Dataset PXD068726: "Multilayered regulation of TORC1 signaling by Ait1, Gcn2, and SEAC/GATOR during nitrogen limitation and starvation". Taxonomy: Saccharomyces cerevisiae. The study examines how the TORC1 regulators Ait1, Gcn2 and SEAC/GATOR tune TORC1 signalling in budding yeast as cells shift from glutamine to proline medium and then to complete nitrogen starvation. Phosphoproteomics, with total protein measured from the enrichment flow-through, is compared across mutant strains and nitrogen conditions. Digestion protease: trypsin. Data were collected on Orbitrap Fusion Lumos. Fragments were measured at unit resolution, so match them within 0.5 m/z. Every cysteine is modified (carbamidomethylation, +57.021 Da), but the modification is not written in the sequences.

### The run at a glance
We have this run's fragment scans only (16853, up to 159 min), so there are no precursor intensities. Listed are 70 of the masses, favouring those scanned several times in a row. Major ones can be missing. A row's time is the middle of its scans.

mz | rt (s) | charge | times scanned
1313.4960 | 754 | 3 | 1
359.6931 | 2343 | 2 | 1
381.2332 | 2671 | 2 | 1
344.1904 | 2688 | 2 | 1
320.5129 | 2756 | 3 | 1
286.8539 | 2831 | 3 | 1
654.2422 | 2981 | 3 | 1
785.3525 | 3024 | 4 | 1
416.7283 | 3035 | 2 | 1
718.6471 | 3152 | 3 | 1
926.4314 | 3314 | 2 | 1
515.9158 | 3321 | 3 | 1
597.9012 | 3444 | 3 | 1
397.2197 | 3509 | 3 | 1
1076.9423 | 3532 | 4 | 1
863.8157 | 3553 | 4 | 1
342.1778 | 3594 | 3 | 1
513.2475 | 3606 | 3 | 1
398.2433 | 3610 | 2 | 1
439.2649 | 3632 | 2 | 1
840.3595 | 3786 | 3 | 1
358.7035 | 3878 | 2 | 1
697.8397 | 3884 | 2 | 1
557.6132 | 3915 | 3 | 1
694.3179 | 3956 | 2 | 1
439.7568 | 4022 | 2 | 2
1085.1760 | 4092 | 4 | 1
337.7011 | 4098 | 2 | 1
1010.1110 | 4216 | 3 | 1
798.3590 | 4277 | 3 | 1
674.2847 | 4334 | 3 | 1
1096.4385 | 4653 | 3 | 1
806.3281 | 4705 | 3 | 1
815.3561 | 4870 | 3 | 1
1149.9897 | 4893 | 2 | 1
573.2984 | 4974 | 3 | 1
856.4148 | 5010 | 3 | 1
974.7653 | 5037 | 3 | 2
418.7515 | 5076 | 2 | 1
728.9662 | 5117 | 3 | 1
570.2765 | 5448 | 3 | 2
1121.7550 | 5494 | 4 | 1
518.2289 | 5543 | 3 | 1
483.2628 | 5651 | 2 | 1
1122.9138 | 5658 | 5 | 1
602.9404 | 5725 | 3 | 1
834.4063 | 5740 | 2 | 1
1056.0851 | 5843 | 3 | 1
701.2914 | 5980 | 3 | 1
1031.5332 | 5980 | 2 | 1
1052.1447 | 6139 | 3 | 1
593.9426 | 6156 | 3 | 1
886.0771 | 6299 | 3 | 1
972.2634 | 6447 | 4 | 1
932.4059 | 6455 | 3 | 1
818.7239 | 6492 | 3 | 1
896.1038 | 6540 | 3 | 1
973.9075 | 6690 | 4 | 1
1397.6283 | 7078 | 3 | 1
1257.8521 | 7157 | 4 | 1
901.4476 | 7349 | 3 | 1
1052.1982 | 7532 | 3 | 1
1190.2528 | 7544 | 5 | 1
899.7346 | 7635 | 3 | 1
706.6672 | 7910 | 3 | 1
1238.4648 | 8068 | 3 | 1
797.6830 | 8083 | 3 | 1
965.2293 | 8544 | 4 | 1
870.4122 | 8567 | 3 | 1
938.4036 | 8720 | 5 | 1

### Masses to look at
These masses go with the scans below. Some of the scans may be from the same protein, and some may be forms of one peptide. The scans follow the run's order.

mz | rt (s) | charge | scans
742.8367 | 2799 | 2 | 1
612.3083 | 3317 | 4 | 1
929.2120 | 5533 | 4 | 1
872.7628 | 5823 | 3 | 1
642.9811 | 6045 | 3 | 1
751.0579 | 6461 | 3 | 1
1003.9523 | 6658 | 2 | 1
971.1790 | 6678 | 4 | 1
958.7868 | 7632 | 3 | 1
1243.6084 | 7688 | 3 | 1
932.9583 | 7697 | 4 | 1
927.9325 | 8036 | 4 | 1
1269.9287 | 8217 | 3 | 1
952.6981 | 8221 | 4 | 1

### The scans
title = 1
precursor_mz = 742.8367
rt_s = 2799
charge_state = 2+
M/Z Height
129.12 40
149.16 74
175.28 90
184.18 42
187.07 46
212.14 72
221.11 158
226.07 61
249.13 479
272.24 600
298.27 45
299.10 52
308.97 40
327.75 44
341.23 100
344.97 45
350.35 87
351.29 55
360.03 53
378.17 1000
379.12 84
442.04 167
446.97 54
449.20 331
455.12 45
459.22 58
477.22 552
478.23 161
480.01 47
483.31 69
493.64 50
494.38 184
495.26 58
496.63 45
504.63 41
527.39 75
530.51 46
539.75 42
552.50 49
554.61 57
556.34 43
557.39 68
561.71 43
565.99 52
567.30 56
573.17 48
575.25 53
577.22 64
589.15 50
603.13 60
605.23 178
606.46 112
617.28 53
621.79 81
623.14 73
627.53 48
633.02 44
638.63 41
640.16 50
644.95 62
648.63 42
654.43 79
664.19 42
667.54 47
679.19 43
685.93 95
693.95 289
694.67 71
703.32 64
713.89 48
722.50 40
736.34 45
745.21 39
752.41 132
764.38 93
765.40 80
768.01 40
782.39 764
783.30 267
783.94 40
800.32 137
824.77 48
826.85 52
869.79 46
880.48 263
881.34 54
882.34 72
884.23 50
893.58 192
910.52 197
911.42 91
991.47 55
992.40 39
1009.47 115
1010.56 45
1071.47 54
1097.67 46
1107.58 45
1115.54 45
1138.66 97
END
Plausible peptides: {"[-17.0265]-QHEVQPESKS[+79.9663]PR": "95%"}
Marked peaks: 175.28: y(1), 221.11: a(2), 249.13: b(2), 272.24: y(2), 341.23: y(3)-98, 378.17: b(3), 379.12: b(3)+i, 449.20: a(4), 459.22: b(4)-18, 477.22: b(4), 478.23: b(4)+i, 556.34: y(5)-98, 567.30: y(4), 577.22: a(5), 605.23: b(5), 654.43: y(5), 693.95: precursor-98^2, 782.39: y(7)-98, 880.48: y(7), 881.34: y(7)+i, 910.52: y(8)-98, 911.42: y(8)-98+i, 991.47: y(8)-17, 992.40: y(8)-17+i, 1009.47: y(9)-98, 1010.56: y(9)-98+i, 1107.58: y(9), 1115.54: b(10)-98, 1138.66: y(10)-98

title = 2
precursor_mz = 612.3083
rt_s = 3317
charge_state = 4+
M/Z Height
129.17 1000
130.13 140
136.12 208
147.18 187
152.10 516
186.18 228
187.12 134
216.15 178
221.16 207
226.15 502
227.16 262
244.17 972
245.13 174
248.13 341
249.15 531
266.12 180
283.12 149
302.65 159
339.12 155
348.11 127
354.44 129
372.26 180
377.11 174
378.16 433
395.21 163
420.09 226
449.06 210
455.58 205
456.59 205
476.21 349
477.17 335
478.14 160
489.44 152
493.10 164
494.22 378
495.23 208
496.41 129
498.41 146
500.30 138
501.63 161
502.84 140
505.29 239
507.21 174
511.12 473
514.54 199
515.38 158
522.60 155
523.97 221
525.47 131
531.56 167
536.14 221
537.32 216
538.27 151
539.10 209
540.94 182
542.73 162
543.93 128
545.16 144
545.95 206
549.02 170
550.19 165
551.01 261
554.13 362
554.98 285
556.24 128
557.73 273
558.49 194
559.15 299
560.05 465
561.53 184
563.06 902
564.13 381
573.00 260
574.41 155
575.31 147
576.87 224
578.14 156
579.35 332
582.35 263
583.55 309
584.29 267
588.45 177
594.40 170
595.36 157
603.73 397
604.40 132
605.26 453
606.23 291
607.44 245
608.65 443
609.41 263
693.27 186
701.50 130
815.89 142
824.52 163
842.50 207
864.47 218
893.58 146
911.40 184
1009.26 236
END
Plausible peptides: {"QHEVQPES[+79.9663]KSPRVTT[+79.9663]PLKPK": "55%", "QHEVQPESKS[+79.9663]PRVTT[+79.9663]PLKPK": "25%", "QHEVQPES[+79.9663]KS[+79.9663]PRVTTPLKPK": "10%", "QHEVQPES[+79.9663]KSPRVT[+79.9663]TPLKPK": "10%"}
Too few site-determining ions to place the modification firmly.
Marked peaks for the leading candidate: 129.17: y(1)-18, 147.18: y(1), 226.15: y(2)-18, 244.17: y(2), 266.12: b(2), 372.26: y(3), 377.11: b(3)-18, 395.21: b(3), 476.21: b(4)-18, 494.22: b(4), 582.35: y(5), 608.65: y(10)^2, 842.50: b(14)^2, 864.47: y(7) or y(14)^2

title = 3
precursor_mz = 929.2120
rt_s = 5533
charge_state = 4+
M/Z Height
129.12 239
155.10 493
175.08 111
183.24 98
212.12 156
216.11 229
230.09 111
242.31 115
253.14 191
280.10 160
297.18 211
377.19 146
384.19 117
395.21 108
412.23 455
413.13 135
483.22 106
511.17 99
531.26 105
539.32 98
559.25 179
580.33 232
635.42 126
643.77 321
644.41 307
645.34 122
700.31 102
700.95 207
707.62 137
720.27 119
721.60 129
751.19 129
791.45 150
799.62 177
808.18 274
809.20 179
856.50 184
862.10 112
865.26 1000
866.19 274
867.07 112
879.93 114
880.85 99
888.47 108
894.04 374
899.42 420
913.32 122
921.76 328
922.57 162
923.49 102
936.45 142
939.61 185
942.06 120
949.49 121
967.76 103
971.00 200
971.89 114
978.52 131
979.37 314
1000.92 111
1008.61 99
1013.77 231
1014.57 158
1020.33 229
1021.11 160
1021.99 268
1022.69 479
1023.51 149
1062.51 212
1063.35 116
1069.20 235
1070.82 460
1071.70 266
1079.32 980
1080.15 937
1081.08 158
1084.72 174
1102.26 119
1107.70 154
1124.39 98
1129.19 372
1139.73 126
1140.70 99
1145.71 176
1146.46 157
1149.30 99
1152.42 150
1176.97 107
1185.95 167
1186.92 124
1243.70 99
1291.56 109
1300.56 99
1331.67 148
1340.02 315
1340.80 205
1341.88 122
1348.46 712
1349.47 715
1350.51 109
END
Plausible peptides: {"S[+79.9663]INDFFSKPNNNVNSNINNTLPNRKPNPPPNR": "95%", "SINDFFS[+79.9663]KPNNNVNSNINNTLPNRKPNPPPNR": "5%"}
Too few site-determining ions to place the modification firmly.
Marked peaks for the leading candidate: 175.08: y(1), 242.31: y(4)^2, 253.14: a(2), 297.18: b(3)-98, 377.19: b(3)-18, 395.21: b(3), 412.23: b(4)-98, 413.13: b(4)-98+i, 483.22: y(4), 580.33: y(5), 643.77: y(11)^2, 791.45: y(7), 808.18: y(14)^2, 865.26: y(15)^2, 879.93: b(15)^2, 899.42: y(24)^3, 921.76: y(16)^2, 978.52: y(17)^2, 1021.99: y(18)^2, 1079.32: y(19)^2, 1107.70: b(19)^2, 1185.95: y(21)^2, 1348.46: y(24)^2, 1349.47: b(24)-98^2

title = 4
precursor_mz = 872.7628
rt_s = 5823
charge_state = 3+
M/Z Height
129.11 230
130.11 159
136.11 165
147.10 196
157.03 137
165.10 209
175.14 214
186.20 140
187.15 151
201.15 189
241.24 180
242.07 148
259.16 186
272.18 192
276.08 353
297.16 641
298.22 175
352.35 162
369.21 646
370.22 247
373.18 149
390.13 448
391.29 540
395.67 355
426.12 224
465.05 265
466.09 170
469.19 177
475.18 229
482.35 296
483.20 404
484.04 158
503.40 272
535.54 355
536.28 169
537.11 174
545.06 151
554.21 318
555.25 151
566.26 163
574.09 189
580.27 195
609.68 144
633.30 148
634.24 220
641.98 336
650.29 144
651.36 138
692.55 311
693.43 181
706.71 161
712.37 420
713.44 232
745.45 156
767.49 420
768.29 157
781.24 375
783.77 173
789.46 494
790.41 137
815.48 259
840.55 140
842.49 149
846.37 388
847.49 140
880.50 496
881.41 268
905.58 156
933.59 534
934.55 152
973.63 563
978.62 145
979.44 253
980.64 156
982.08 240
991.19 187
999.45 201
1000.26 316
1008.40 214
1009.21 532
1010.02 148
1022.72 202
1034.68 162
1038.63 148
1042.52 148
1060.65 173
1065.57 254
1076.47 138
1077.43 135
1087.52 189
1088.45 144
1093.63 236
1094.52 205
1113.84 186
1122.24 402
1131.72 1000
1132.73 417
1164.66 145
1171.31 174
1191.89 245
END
Plausible peptides: {"M[+15.9949]QNIAPSRSSEST[+79.9663]PTSGPPLLPPR": "65%", "M[+15.9949]QNIAPSRSSES[+79.9663]TPTSGPPLLPPR": "25%"}
Too few site-determining ions to place the modification firmly.
Marked peaks for the leading candidate: 175.14: y(1), 272.18: y(2), 276.08: b(2), 369.21: y(3), 390.13: b(3), 482.35: y(4), 503.40: b(4), 692.55: y(6), 693.43: y(6)+i, 781.24: y(22)^3, 789.46: y(7), 790.41: y(7)+i, 842.49: b(15)^2, 846.37: y(8), 847.49: y(8)+i, 933.59: y(9), 934.55: y(9)+i, 973.63: y(18)^2, 1034.68: y(10), 1122.24: y(22)-98^2, 1131.72: y(11), 1132.73: y(11)+i, 1171.31: y(22)^2

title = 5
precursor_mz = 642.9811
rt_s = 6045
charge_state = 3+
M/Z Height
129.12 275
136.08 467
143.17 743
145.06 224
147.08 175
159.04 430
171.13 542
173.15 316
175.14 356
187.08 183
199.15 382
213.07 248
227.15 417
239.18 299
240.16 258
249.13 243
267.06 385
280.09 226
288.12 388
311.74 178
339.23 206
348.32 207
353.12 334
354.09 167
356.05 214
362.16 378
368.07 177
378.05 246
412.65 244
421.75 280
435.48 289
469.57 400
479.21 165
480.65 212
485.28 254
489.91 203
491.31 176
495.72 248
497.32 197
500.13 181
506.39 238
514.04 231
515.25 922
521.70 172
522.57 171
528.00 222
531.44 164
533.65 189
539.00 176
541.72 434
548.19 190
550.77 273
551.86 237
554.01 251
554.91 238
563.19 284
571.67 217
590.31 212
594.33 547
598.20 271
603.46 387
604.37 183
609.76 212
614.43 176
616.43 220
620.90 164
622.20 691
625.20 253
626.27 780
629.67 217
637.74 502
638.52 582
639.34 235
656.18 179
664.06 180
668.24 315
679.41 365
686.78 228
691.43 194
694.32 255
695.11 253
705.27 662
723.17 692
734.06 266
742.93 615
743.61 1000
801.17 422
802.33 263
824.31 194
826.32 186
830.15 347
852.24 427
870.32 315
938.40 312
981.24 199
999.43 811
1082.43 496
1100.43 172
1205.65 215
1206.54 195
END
Plausible peptides: {"VASSPIS[+79.9663]PGLHSTQYFR": "99%"}
Marked peaks: 136.08: imm. Y, 143.17: a(2), 171.13: b(2), 175.14: y(1), 485.28: y(3), 603.46: y(10)^2, 686.78: y(11)^2, 694.32: y(12)-98^2 or a(7), 743.61: y(12)^2, 801.17: y(6), 802.33: y(6)+i, 830.15: y(15)-98^2, 938.40: y(7), 1205.65: y(10), 1206.54: y(10)+i

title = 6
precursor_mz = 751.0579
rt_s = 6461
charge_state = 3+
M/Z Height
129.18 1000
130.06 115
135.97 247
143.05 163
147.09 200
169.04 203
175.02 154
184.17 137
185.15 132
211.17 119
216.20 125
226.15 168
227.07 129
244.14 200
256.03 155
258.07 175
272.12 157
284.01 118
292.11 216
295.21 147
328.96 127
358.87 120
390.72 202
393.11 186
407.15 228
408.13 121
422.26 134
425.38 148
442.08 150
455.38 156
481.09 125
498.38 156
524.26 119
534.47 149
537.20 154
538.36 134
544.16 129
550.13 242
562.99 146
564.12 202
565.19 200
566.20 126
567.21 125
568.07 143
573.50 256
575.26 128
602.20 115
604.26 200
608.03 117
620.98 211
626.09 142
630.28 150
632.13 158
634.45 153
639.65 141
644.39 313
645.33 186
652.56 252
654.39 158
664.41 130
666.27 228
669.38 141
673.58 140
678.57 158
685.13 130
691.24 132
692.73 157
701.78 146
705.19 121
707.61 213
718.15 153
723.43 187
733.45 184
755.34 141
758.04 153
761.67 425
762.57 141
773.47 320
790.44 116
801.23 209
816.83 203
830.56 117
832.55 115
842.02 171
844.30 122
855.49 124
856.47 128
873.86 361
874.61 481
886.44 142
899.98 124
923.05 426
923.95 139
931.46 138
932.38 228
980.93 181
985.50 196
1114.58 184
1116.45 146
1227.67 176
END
Plausible peptides: {"YKDPQS[+79.9663]PKIEVLEQELVR": "99%"}
Marked peaks: 175.02: y(1), 292.11: b(2), 407.15: b(3), 644.39: y(5), 678.57: y(11)^2, 755.34: b(13)-98^2 or y(6)-18, 761.67: y(13)-98^2, 773.47: y(6), 874.61: y(14)^2, 886.44: y(7), 923.05: y(15)^2, 985.50: y(8), 1114.58: y(9), 1227.67: y(10)

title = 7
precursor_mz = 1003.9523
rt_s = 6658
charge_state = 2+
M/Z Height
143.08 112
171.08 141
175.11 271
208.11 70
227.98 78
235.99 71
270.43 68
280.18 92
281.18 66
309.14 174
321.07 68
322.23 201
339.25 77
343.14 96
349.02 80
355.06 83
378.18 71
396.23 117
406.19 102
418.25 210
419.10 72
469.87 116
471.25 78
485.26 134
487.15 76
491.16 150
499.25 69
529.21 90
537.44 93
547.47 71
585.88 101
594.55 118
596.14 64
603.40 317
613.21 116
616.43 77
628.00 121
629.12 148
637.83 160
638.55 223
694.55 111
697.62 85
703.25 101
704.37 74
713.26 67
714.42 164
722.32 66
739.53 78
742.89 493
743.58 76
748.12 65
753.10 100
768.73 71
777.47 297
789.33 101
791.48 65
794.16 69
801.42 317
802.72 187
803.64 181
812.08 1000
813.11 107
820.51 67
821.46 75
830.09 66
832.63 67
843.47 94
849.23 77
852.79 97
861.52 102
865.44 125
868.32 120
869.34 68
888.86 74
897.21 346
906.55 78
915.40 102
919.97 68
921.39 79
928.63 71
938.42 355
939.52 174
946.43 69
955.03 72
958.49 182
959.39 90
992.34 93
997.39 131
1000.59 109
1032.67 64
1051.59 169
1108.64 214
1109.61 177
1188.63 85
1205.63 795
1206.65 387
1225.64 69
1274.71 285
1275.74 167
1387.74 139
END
Against scan 5, the neutral mass is about 79.97 Da heavier. Shared peaks include that scan's b(2), y(1), y(3), y(6), y(7), y(10) and y(10)^2.
Plausible peptides: {"VASS[+79.9663]PIS[+79.9663]PGLHSTQYFR": "75%", "VAS[+79.9663]SPIS[+79.9663]PGLHSTQYFR": "25%"}
Too few site-determining ions to place the modification firmly.
Marked peaks for the leading candidate: 143.08: a(2), 171.08: b(2), 175.11: y(1), 322.23: y(2), 485.26: y(3), 537.44: b(6)-98, 603.40: y(10)^2, 637.83: y(11)-98^2, 694.55: y(12)-98^2, 704.37: b(7)-98, 714.42: y(5), 742.89: y(13)-98^2, 801.42: y(6), 843.47: b(15)^2, 921.39: y(7)-17, 938.42: y(7), 939.52: y(7)+i, 1051.59: y(8), 1108.64: y(9), 1109.61: y(9)+i, 1188.63: y(10)-17 or b(11)-18, 1205.63: y(10), 1206.65: y(10)+i, 1274.71: y(11)-98, 1275.74: y(11)-98+i, 1387.74: y(12)-98

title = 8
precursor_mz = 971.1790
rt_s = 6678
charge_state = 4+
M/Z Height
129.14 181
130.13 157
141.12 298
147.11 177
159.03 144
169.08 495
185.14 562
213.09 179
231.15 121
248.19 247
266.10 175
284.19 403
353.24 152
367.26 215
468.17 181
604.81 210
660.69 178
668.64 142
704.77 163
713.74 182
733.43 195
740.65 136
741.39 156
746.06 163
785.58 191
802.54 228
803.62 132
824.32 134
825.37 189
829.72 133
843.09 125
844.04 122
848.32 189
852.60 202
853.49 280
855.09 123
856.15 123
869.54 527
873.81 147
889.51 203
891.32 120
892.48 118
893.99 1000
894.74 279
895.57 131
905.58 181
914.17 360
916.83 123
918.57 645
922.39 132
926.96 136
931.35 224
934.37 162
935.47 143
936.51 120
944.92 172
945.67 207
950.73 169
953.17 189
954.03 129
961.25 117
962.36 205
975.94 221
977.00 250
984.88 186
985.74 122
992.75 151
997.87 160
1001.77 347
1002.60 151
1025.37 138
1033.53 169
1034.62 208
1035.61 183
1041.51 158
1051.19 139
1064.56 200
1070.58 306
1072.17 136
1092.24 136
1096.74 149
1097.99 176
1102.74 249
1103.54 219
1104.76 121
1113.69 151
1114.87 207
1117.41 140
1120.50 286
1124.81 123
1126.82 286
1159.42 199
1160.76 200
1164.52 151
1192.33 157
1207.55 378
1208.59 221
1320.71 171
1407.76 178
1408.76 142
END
Plausible peptides: {"LVPADS[+79.9663]DEEEYETSHISDT[+79.9663]PVSLSSANDRESLTK": "60%", "LVPADSDEEEYETSHIS[+79.9663]DT[+79.9663]PVSLSSANDRESLTK": "10%", "LVPADSDEEEY[+79.9663]ETSHISDT[+79.9663]PVSLSSANDRESLTK": "10%", "LVPADSDEEEYET[+79.9663]SHISDT[+79.9663]PVSLSSANDRESLTK": "5%"}
Too few site-determining ions to place the modification firmly.
Marked peaks for the leading candidate: 147.11: y(1), 185.14: a(2), 213.09: b(2), 231.15: y(2)-17, 248.19: y(2), 733.43: y(6), 843.09: b(15)-98^2, 848.32: y(7), 950.73: y(17)^2, 962.36: y(8), 1001.77: y(19)-98^2, 1033.53: y(9), 1113.69: y(21)-98^2, 1120.50: y(10), 1207.55: y(11), 1208.59: y(11)+i, 1320.71: y(12), 1407.76: y(13), 1408.76: y(13)+i

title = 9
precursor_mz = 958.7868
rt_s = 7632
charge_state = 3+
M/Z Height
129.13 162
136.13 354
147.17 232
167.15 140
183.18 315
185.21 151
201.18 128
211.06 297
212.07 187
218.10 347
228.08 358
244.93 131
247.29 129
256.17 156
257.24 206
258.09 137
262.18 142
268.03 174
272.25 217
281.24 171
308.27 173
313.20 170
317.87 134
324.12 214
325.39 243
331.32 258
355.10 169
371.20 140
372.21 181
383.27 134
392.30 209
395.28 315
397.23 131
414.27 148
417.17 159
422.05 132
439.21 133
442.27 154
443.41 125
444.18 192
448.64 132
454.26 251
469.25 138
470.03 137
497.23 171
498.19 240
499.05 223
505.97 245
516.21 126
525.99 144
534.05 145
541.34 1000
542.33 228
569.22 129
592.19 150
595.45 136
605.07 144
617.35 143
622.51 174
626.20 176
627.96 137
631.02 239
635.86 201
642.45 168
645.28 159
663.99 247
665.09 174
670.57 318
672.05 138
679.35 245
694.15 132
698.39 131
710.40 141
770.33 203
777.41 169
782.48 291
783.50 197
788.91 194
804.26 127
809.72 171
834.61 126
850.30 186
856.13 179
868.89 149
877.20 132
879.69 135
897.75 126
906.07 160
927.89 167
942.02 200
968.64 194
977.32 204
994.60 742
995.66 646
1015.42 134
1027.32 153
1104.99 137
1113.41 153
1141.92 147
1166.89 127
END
Plausible peptides: {"VQSQS[+79.9663]NYGIYSSDAQGDPNLEPLIAK": "30%", "VQS[+79.9663]QSNYGIYSSDAQGDPNLEPLIAK": "25%", "VQSQSNYGIYS[+79.9663]SDAQGDPNLEPLIAK": "20%", "VQSQSNYGIYSS[+79.9663]DAQGDPNLEPLIAK": "20%"}
Too few site-determining ions to place the modification firmly.
Marked peaks for the leading candidate: 129.13: y(1)-18, 136.13: imm. Y, 147.17: y(1), 218.10: y(2), 228.08: b(2), 331.32: y(3), 444.18: y(4), 541.34: y(5), 542.33: y(5)+i, 592.19: b(5)-18, 626.20: b(6)-98, 670.57: y(6), 834.61: b(16)-98^2, 994.60: y(9)

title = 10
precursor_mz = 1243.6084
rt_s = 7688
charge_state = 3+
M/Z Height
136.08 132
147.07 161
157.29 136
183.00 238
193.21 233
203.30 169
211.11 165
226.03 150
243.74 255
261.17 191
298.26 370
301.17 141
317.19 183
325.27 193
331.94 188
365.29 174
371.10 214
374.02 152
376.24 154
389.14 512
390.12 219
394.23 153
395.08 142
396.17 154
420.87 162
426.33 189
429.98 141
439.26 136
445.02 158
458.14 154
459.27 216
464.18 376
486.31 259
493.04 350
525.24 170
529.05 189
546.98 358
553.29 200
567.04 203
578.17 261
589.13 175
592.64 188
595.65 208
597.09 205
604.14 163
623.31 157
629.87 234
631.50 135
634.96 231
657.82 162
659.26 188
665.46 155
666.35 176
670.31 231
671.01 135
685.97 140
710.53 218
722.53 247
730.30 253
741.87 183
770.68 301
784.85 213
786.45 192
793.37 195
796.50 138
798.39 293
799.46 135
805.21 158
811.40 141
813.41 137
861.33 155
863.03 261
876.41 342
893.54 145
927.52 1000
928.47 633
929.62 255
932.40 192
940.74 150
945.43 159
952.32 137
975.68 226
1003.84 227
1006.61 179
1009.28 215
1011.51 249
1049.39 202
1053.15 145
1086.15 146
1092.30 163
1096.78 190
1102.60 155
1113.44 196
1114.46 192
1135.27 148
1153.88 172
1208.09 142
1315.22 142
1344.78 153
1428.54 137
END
Plausible peptides: {"DSTNEFVGS[+79.9663]PSLTSPQYIPSPLSSTKPPGSVNSAAK via the M+1 peak": "35%", "DSTNEFVGSPSLTS[+79.9663]PQYIPSPLSSTKPPGSVNSAAK via the M+1 peak": "15%", "DSTNEFVGSPS[+79.9663]LTSPQYIPSPLSSTKPPGSVNSAAK via the M+1 peak": "10%"}
Too few site-determining ions to place the modification firmly.
Marked peaks for the leading candidate: 136.08: imm. Y, 147.07: y(1), 376.24: y(4), 464.18: y(10)^2, 546.98: b(5), 793.37: b(7), 813.41: y(9)-17, 863.03: y(18)^2, 927.52: y(10), 928.47: y(10)+i

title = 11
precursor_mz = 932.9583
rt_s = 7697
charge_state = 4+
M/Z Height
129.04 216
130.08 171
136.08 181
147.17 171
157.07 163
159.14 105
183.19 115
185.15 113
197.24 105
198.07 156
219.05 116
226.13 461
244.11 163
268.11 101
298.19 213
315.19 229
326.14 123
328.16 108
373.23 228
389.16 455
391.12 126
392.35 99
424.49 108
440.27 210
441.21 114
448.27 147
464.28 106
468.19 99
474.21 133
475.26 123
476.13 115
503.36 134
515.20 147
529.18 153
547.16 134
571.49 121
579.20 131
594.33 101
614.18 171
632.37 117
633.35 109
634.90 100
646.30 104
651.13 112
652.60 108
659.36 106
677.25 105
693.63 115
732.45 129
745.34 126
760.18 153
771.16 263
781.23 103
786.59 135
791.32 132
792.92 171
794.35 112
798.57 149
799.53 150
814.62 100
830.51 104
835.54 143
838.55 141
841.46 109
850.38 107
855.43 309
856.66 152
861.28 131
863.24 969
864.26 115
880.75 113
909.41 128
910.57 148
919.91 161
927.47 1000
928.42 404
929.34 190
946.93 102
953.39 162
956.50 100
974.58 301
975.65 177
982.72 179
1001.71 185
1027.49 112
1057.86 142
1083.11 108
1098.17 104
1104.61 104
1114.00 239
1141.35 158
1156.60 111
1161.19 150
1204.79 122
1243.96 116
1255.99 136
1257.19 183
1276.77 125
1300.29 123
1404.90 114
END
Plausible peptides: {"DSTNEFVGSPSLTS[+79.9663]PQYIPSPLSSTKPPGSVNSAAK via the M+1 peak": "40%", "DSTNEFVGS[+79.9663]PSLTSPQYIPSPLSSTKPPGSVNSAAK via the M+1 peak": "15%", "DSTNEFVGSPSLTSPQY[+79.9663]IPSPLSSTKPPGSVNSAAK via the M+1 peak": "15%", "DSTNEFVGSPS[+79.9663]LTSPQYIPSPLSSTKPPGSVNSAAK via the M+1 peak": "10%"}
Too few site-determining ions to place the modification firmly.
Marked peaks for the leading candidate: 129.04: y(1)-18, 136.08: imm. Y, 147.17: y(1), 529.18: b(5)-18, 547.16: b(5), 677.25: b(6)-17, 830.51: y(9), 850.38: b(8), 863.24: y(18)^2, 909.41: y(10)-18 or a(9), 927.47: y(10), 953.39: b(18)-98^2, 1156.60: y(12)

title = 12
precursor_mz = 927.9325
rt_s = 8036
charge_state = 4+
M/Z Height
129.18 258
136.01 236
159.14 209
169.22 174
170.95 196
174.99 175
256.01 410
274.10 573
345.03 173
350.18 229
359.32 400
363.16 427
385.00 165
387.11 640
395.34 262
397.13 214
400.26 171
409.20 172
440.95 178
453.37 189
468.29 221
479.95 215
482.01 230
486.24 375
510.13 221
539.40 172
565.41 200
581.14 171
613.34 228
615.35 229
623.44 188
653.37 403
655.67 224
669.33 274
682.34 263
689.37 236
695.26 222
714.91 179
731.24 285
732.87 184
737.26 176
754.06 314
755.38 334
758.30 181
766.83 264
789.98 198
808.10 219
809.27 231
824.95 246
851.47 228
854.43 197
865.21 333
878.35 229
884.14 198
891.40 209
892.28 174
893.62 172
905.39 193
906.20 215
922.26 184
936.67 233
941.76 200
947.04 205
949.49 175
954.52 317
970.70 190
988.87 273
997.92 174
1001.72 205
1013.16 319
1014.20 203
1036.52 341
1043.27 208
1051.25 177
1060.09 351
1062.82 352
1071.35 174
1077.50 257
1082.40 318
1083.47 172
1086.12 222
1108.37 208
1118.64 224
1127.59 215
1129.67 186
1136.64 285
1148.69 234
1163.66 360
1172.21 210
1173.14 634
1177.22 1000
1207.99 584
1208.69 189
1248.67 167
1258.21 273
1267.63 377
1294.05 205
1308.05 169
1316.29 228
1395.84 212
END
Plausible peptides: {"ASDLVDT[+79.9663]PSNNTAATADTTHLHEALDIVCSDFVK": "55%", "ASDLVDTPS[+79.9663]NNTAATADTTHLHEALDIVCSDFVK": "40%"}
Too few site-determining ions to place the modification firmly.
Marked peaks for the leading candidate: 159.14: b(2), 256.01: b(3)-18, 274.10: b(3), 387.11: b(4), 468.29: b(5)-18, 486.24: b(5), 755.38: y(6), 854.43: y(7), 949.49: y(8)-18, 1082.40: y(9), 1083.47: y(9)+i, 1086.12: y(19)^2, 1108.37: y(30)^3 or b(22)-98^2, 1136.64: y(20)^2, 1172.21: y(21)^2, 1173.14: b(23)-98^2, 1207.99: y(22)^2, 1208.69: b(24)-98^2, 1248.67: b(24)-18^2 or y(11)-18, 1395.84: y(12)

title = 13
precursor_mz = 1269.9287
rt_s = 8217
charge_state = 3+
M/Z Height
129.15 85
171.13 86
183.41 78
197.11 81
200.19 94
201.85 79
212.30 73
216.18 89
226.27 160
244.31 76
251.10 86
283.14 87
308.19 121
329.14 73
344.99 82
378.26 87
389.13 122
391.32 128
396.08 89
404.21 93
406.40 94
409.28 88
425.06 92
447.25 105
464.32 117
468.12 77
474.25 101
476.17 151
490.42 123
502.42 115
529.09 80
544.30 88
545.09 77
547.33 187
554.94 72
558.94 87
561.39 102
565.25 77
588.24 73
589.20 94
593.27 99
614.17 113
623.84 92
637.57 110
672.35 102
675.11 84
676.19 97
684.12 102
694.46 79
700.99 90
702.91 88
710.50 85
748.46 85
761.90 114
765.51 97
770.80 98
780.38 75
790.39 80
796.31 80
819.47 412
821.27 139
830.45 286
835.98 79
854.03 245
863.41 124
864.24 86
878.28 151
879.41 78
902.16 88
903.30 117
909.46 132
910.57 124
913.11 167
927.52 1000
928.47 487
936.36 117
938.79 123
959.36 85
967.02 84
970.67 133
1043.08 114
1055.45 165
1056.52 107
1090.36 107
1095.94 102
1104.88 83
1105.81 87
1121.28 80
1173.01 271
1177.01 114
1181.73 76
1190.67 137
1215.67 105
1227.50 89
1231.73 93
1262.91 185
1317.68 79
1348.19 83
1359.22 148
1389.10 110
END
Plausible peptides: {"DSTNEFVGS[+79.9663]PSLTSPQYIPS[+79.9663]PLSSTKPPGSVNSAAK": "25%", "DSTNEFVGSPSLTS[+79.9663]PQYIPS[+79.9663]PLSSTKPPGSVNSAAK": "20%", "DSTNEFVGSPSLT[+79.9663]SPQYIPS[+79.9663]PLSSTKPPGSVNSAAK": "5%", "DSTNEFVGSPS[+79.9663]LTSPQYIPS[+79.9663]PLSSTKPPGSVNSAAK": "5%"}
Too few site-determining ions to place the modification firmly.
Marked peaks for the leading candidate: 129.15: y(1)-18, 200.19: y(2)-18, 490.42: y(5), 547.33: b(5), 589.20: y(6), 676.19: b(6)-18 or y(7), 830.45: y(9), 903.30: y(18)^2, 909.46: y(10)-18, 927.52: y(10), 928.47: y(10)+i, 1055.45: y(11) or y(31)-98^3, 1104.88: y(22)-98^2 or y(21)^2, 1190.67: b(22)-98^2

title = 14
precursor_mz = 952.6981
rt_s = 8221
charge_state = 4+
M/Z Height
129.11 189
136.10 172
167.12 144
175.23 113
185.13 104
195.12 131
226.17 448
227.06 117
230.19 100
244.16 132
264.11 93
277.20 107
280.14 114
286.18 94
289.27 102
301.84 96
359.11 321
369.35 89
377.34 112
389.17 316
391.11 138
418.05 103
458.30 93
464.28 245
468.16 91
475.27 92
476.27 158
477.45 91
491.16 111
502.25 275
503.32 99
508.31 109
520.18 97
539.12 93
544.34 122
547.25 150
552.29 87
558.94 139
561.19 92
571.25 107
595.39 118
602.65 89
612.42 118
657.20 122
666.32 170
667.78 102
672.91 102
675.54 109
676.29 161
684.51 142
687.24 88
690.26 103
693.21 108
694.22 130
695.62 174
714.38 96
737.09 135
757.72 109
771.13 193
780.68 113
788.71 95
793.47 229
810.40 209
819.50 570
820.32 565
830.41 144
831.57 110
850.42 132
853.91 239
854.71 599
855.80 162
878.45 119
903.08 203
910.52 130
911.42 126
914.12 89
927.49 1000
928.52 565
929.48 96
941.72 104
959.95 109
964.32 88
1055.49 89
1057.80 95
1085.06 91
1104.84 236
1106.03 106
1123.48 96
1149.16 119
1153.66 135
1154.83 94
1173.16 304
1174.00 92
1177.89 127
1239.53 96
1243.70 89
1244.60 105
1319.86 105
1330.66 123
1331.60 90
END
Plausible peptides: {"DSTNEFVGS[+79.9663]PSLTSPQYIPS[+79.9663]PLSSTKPPGSVNSAAK": "45%", "DSTNEFVGSPSLTS[+79.9663]PQYIPS[+79.9663]PLSSTKPPGSVNSAAK": "35%", "DSTNEFVGSPS[+79.9663]LTSPQYIPS[+79.9663]PLSSTKPPGSVNSAAK": "10%", "DSTNEFVGSPSLT[+79.9663]SPQYIPS[+79.9663]PLSSTKPPGSVNSAAK": "5%"}
Too few site-determining ions to place the modification firmly.
Marked peaks for the leading candidate: 129.11: y(1)-18, 136.10: imm. Y, 185.13: b(2)-18, 289.27: y(3), 418.05: b(4), 547.25: b(5), 676.29: y(7) or b(6)-18, 694.22: b(6), 771.13: y(16)^2, 793.47: b(7), 830.41: y(9), 850.42: b(8), 854.71: y(17)^2, 903.08: y(18)^2, 910.52: y(10)-17 or y(19)-98^2, 927.49: y(10), 1055.49: y(11), 1153.66: y(22)^2, 1239.53: b(22)^2, 1243.70: y(13), 1330.66: y(14), 1331.60: y(14)+i

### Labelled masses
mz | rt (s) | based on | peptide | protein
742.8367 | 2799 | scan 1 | [-17.0265]-QHEVQPESKS[+79.9663]PR | ACF4
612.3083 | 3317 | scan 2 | QHEVQPES[+79.9663]KSPRVTT[+79.9663]PLKPK (site uncertain) | ACF4
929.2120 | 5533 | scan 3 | S[+79.9663]INDFFSKPNNNVNSNINNTLPNRKPNPPPNR (site uncertain) | ACF4
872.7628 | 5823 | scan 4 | M[+15.9949]QNIAPSRSSEST[+79.9663]PTSGPPLLPPR (site uncertain) | ACF4
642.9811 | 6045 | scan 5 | VASSPIS[+79.9663]PGLHSTQYFR | SSK2
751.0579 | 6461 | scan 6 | YKDPQS[+79.9663]PKIEVLEQELVR | PIL1
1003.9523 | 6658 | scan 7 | VASS[+79.9663]PIS[+79.9663]PGLHSTQYFR (site uncertain) | SSK2
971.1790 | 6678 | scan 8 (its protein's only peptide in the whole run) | LVPADS[+79.9663]DEEEYETSHISDT[+79.9663]PVSLSSANDRESLTK (site uncertain) | RAD7 (rests on one peptide)
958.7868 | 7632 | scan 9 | VQSQS[+79.9663]NYGIYSSDAQGDPNLEPLIAK (site uncertain) | NUT1
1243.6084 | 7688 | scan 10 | DSTNEFVGS[+79.9663]PSLTSPQYIPSPLSSTKPPGSVNSAAK via the M+1 peak (only a guess) | NUT1, if the peptide is right
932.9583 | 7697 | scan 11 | DSTNEFVGSPSLTS[+79.9663]PQYIPSPLSSTKPPGSVNSAAK via the M+1 peak (site uncertain) | NUT1
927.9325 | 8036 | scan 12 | ASDLVDT[+79.9663]PSNNTAATADTTHLHEALDIVCSDFVK (site uncertain) | NUT1
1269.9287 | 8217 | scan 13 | DSTNEFVGS[+79.9663]PSLTSPQYIPS[+79.9663]PLSSTKPPGSVNSAAK (only a guess) | NUT1, if the peptide is right
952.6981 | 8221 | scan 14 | DSTNEFVGS[+79.9663]PSLTSPQYIPS[+79.9663]PLSSTKPPGSVNSAAK (site uncertain) | NUT1

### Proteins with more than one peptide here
- Scans 1, 2, 3 and 4: 4 peptides of Assembly-complementing factor 4 (ACF4, P47129). These scans cover residues 35-54, 165-196 and 200-223 of its 309 residues.
- Scans 9, 11, 12 and 14: 3 peptides of Mediator of RNA polymerase II transcription subunit 5 (NUT1, P53114). These scans cover residues 58-91, 249-284 and 828-853 of its 1132 residues. Scans 10 and 13 may belong here too.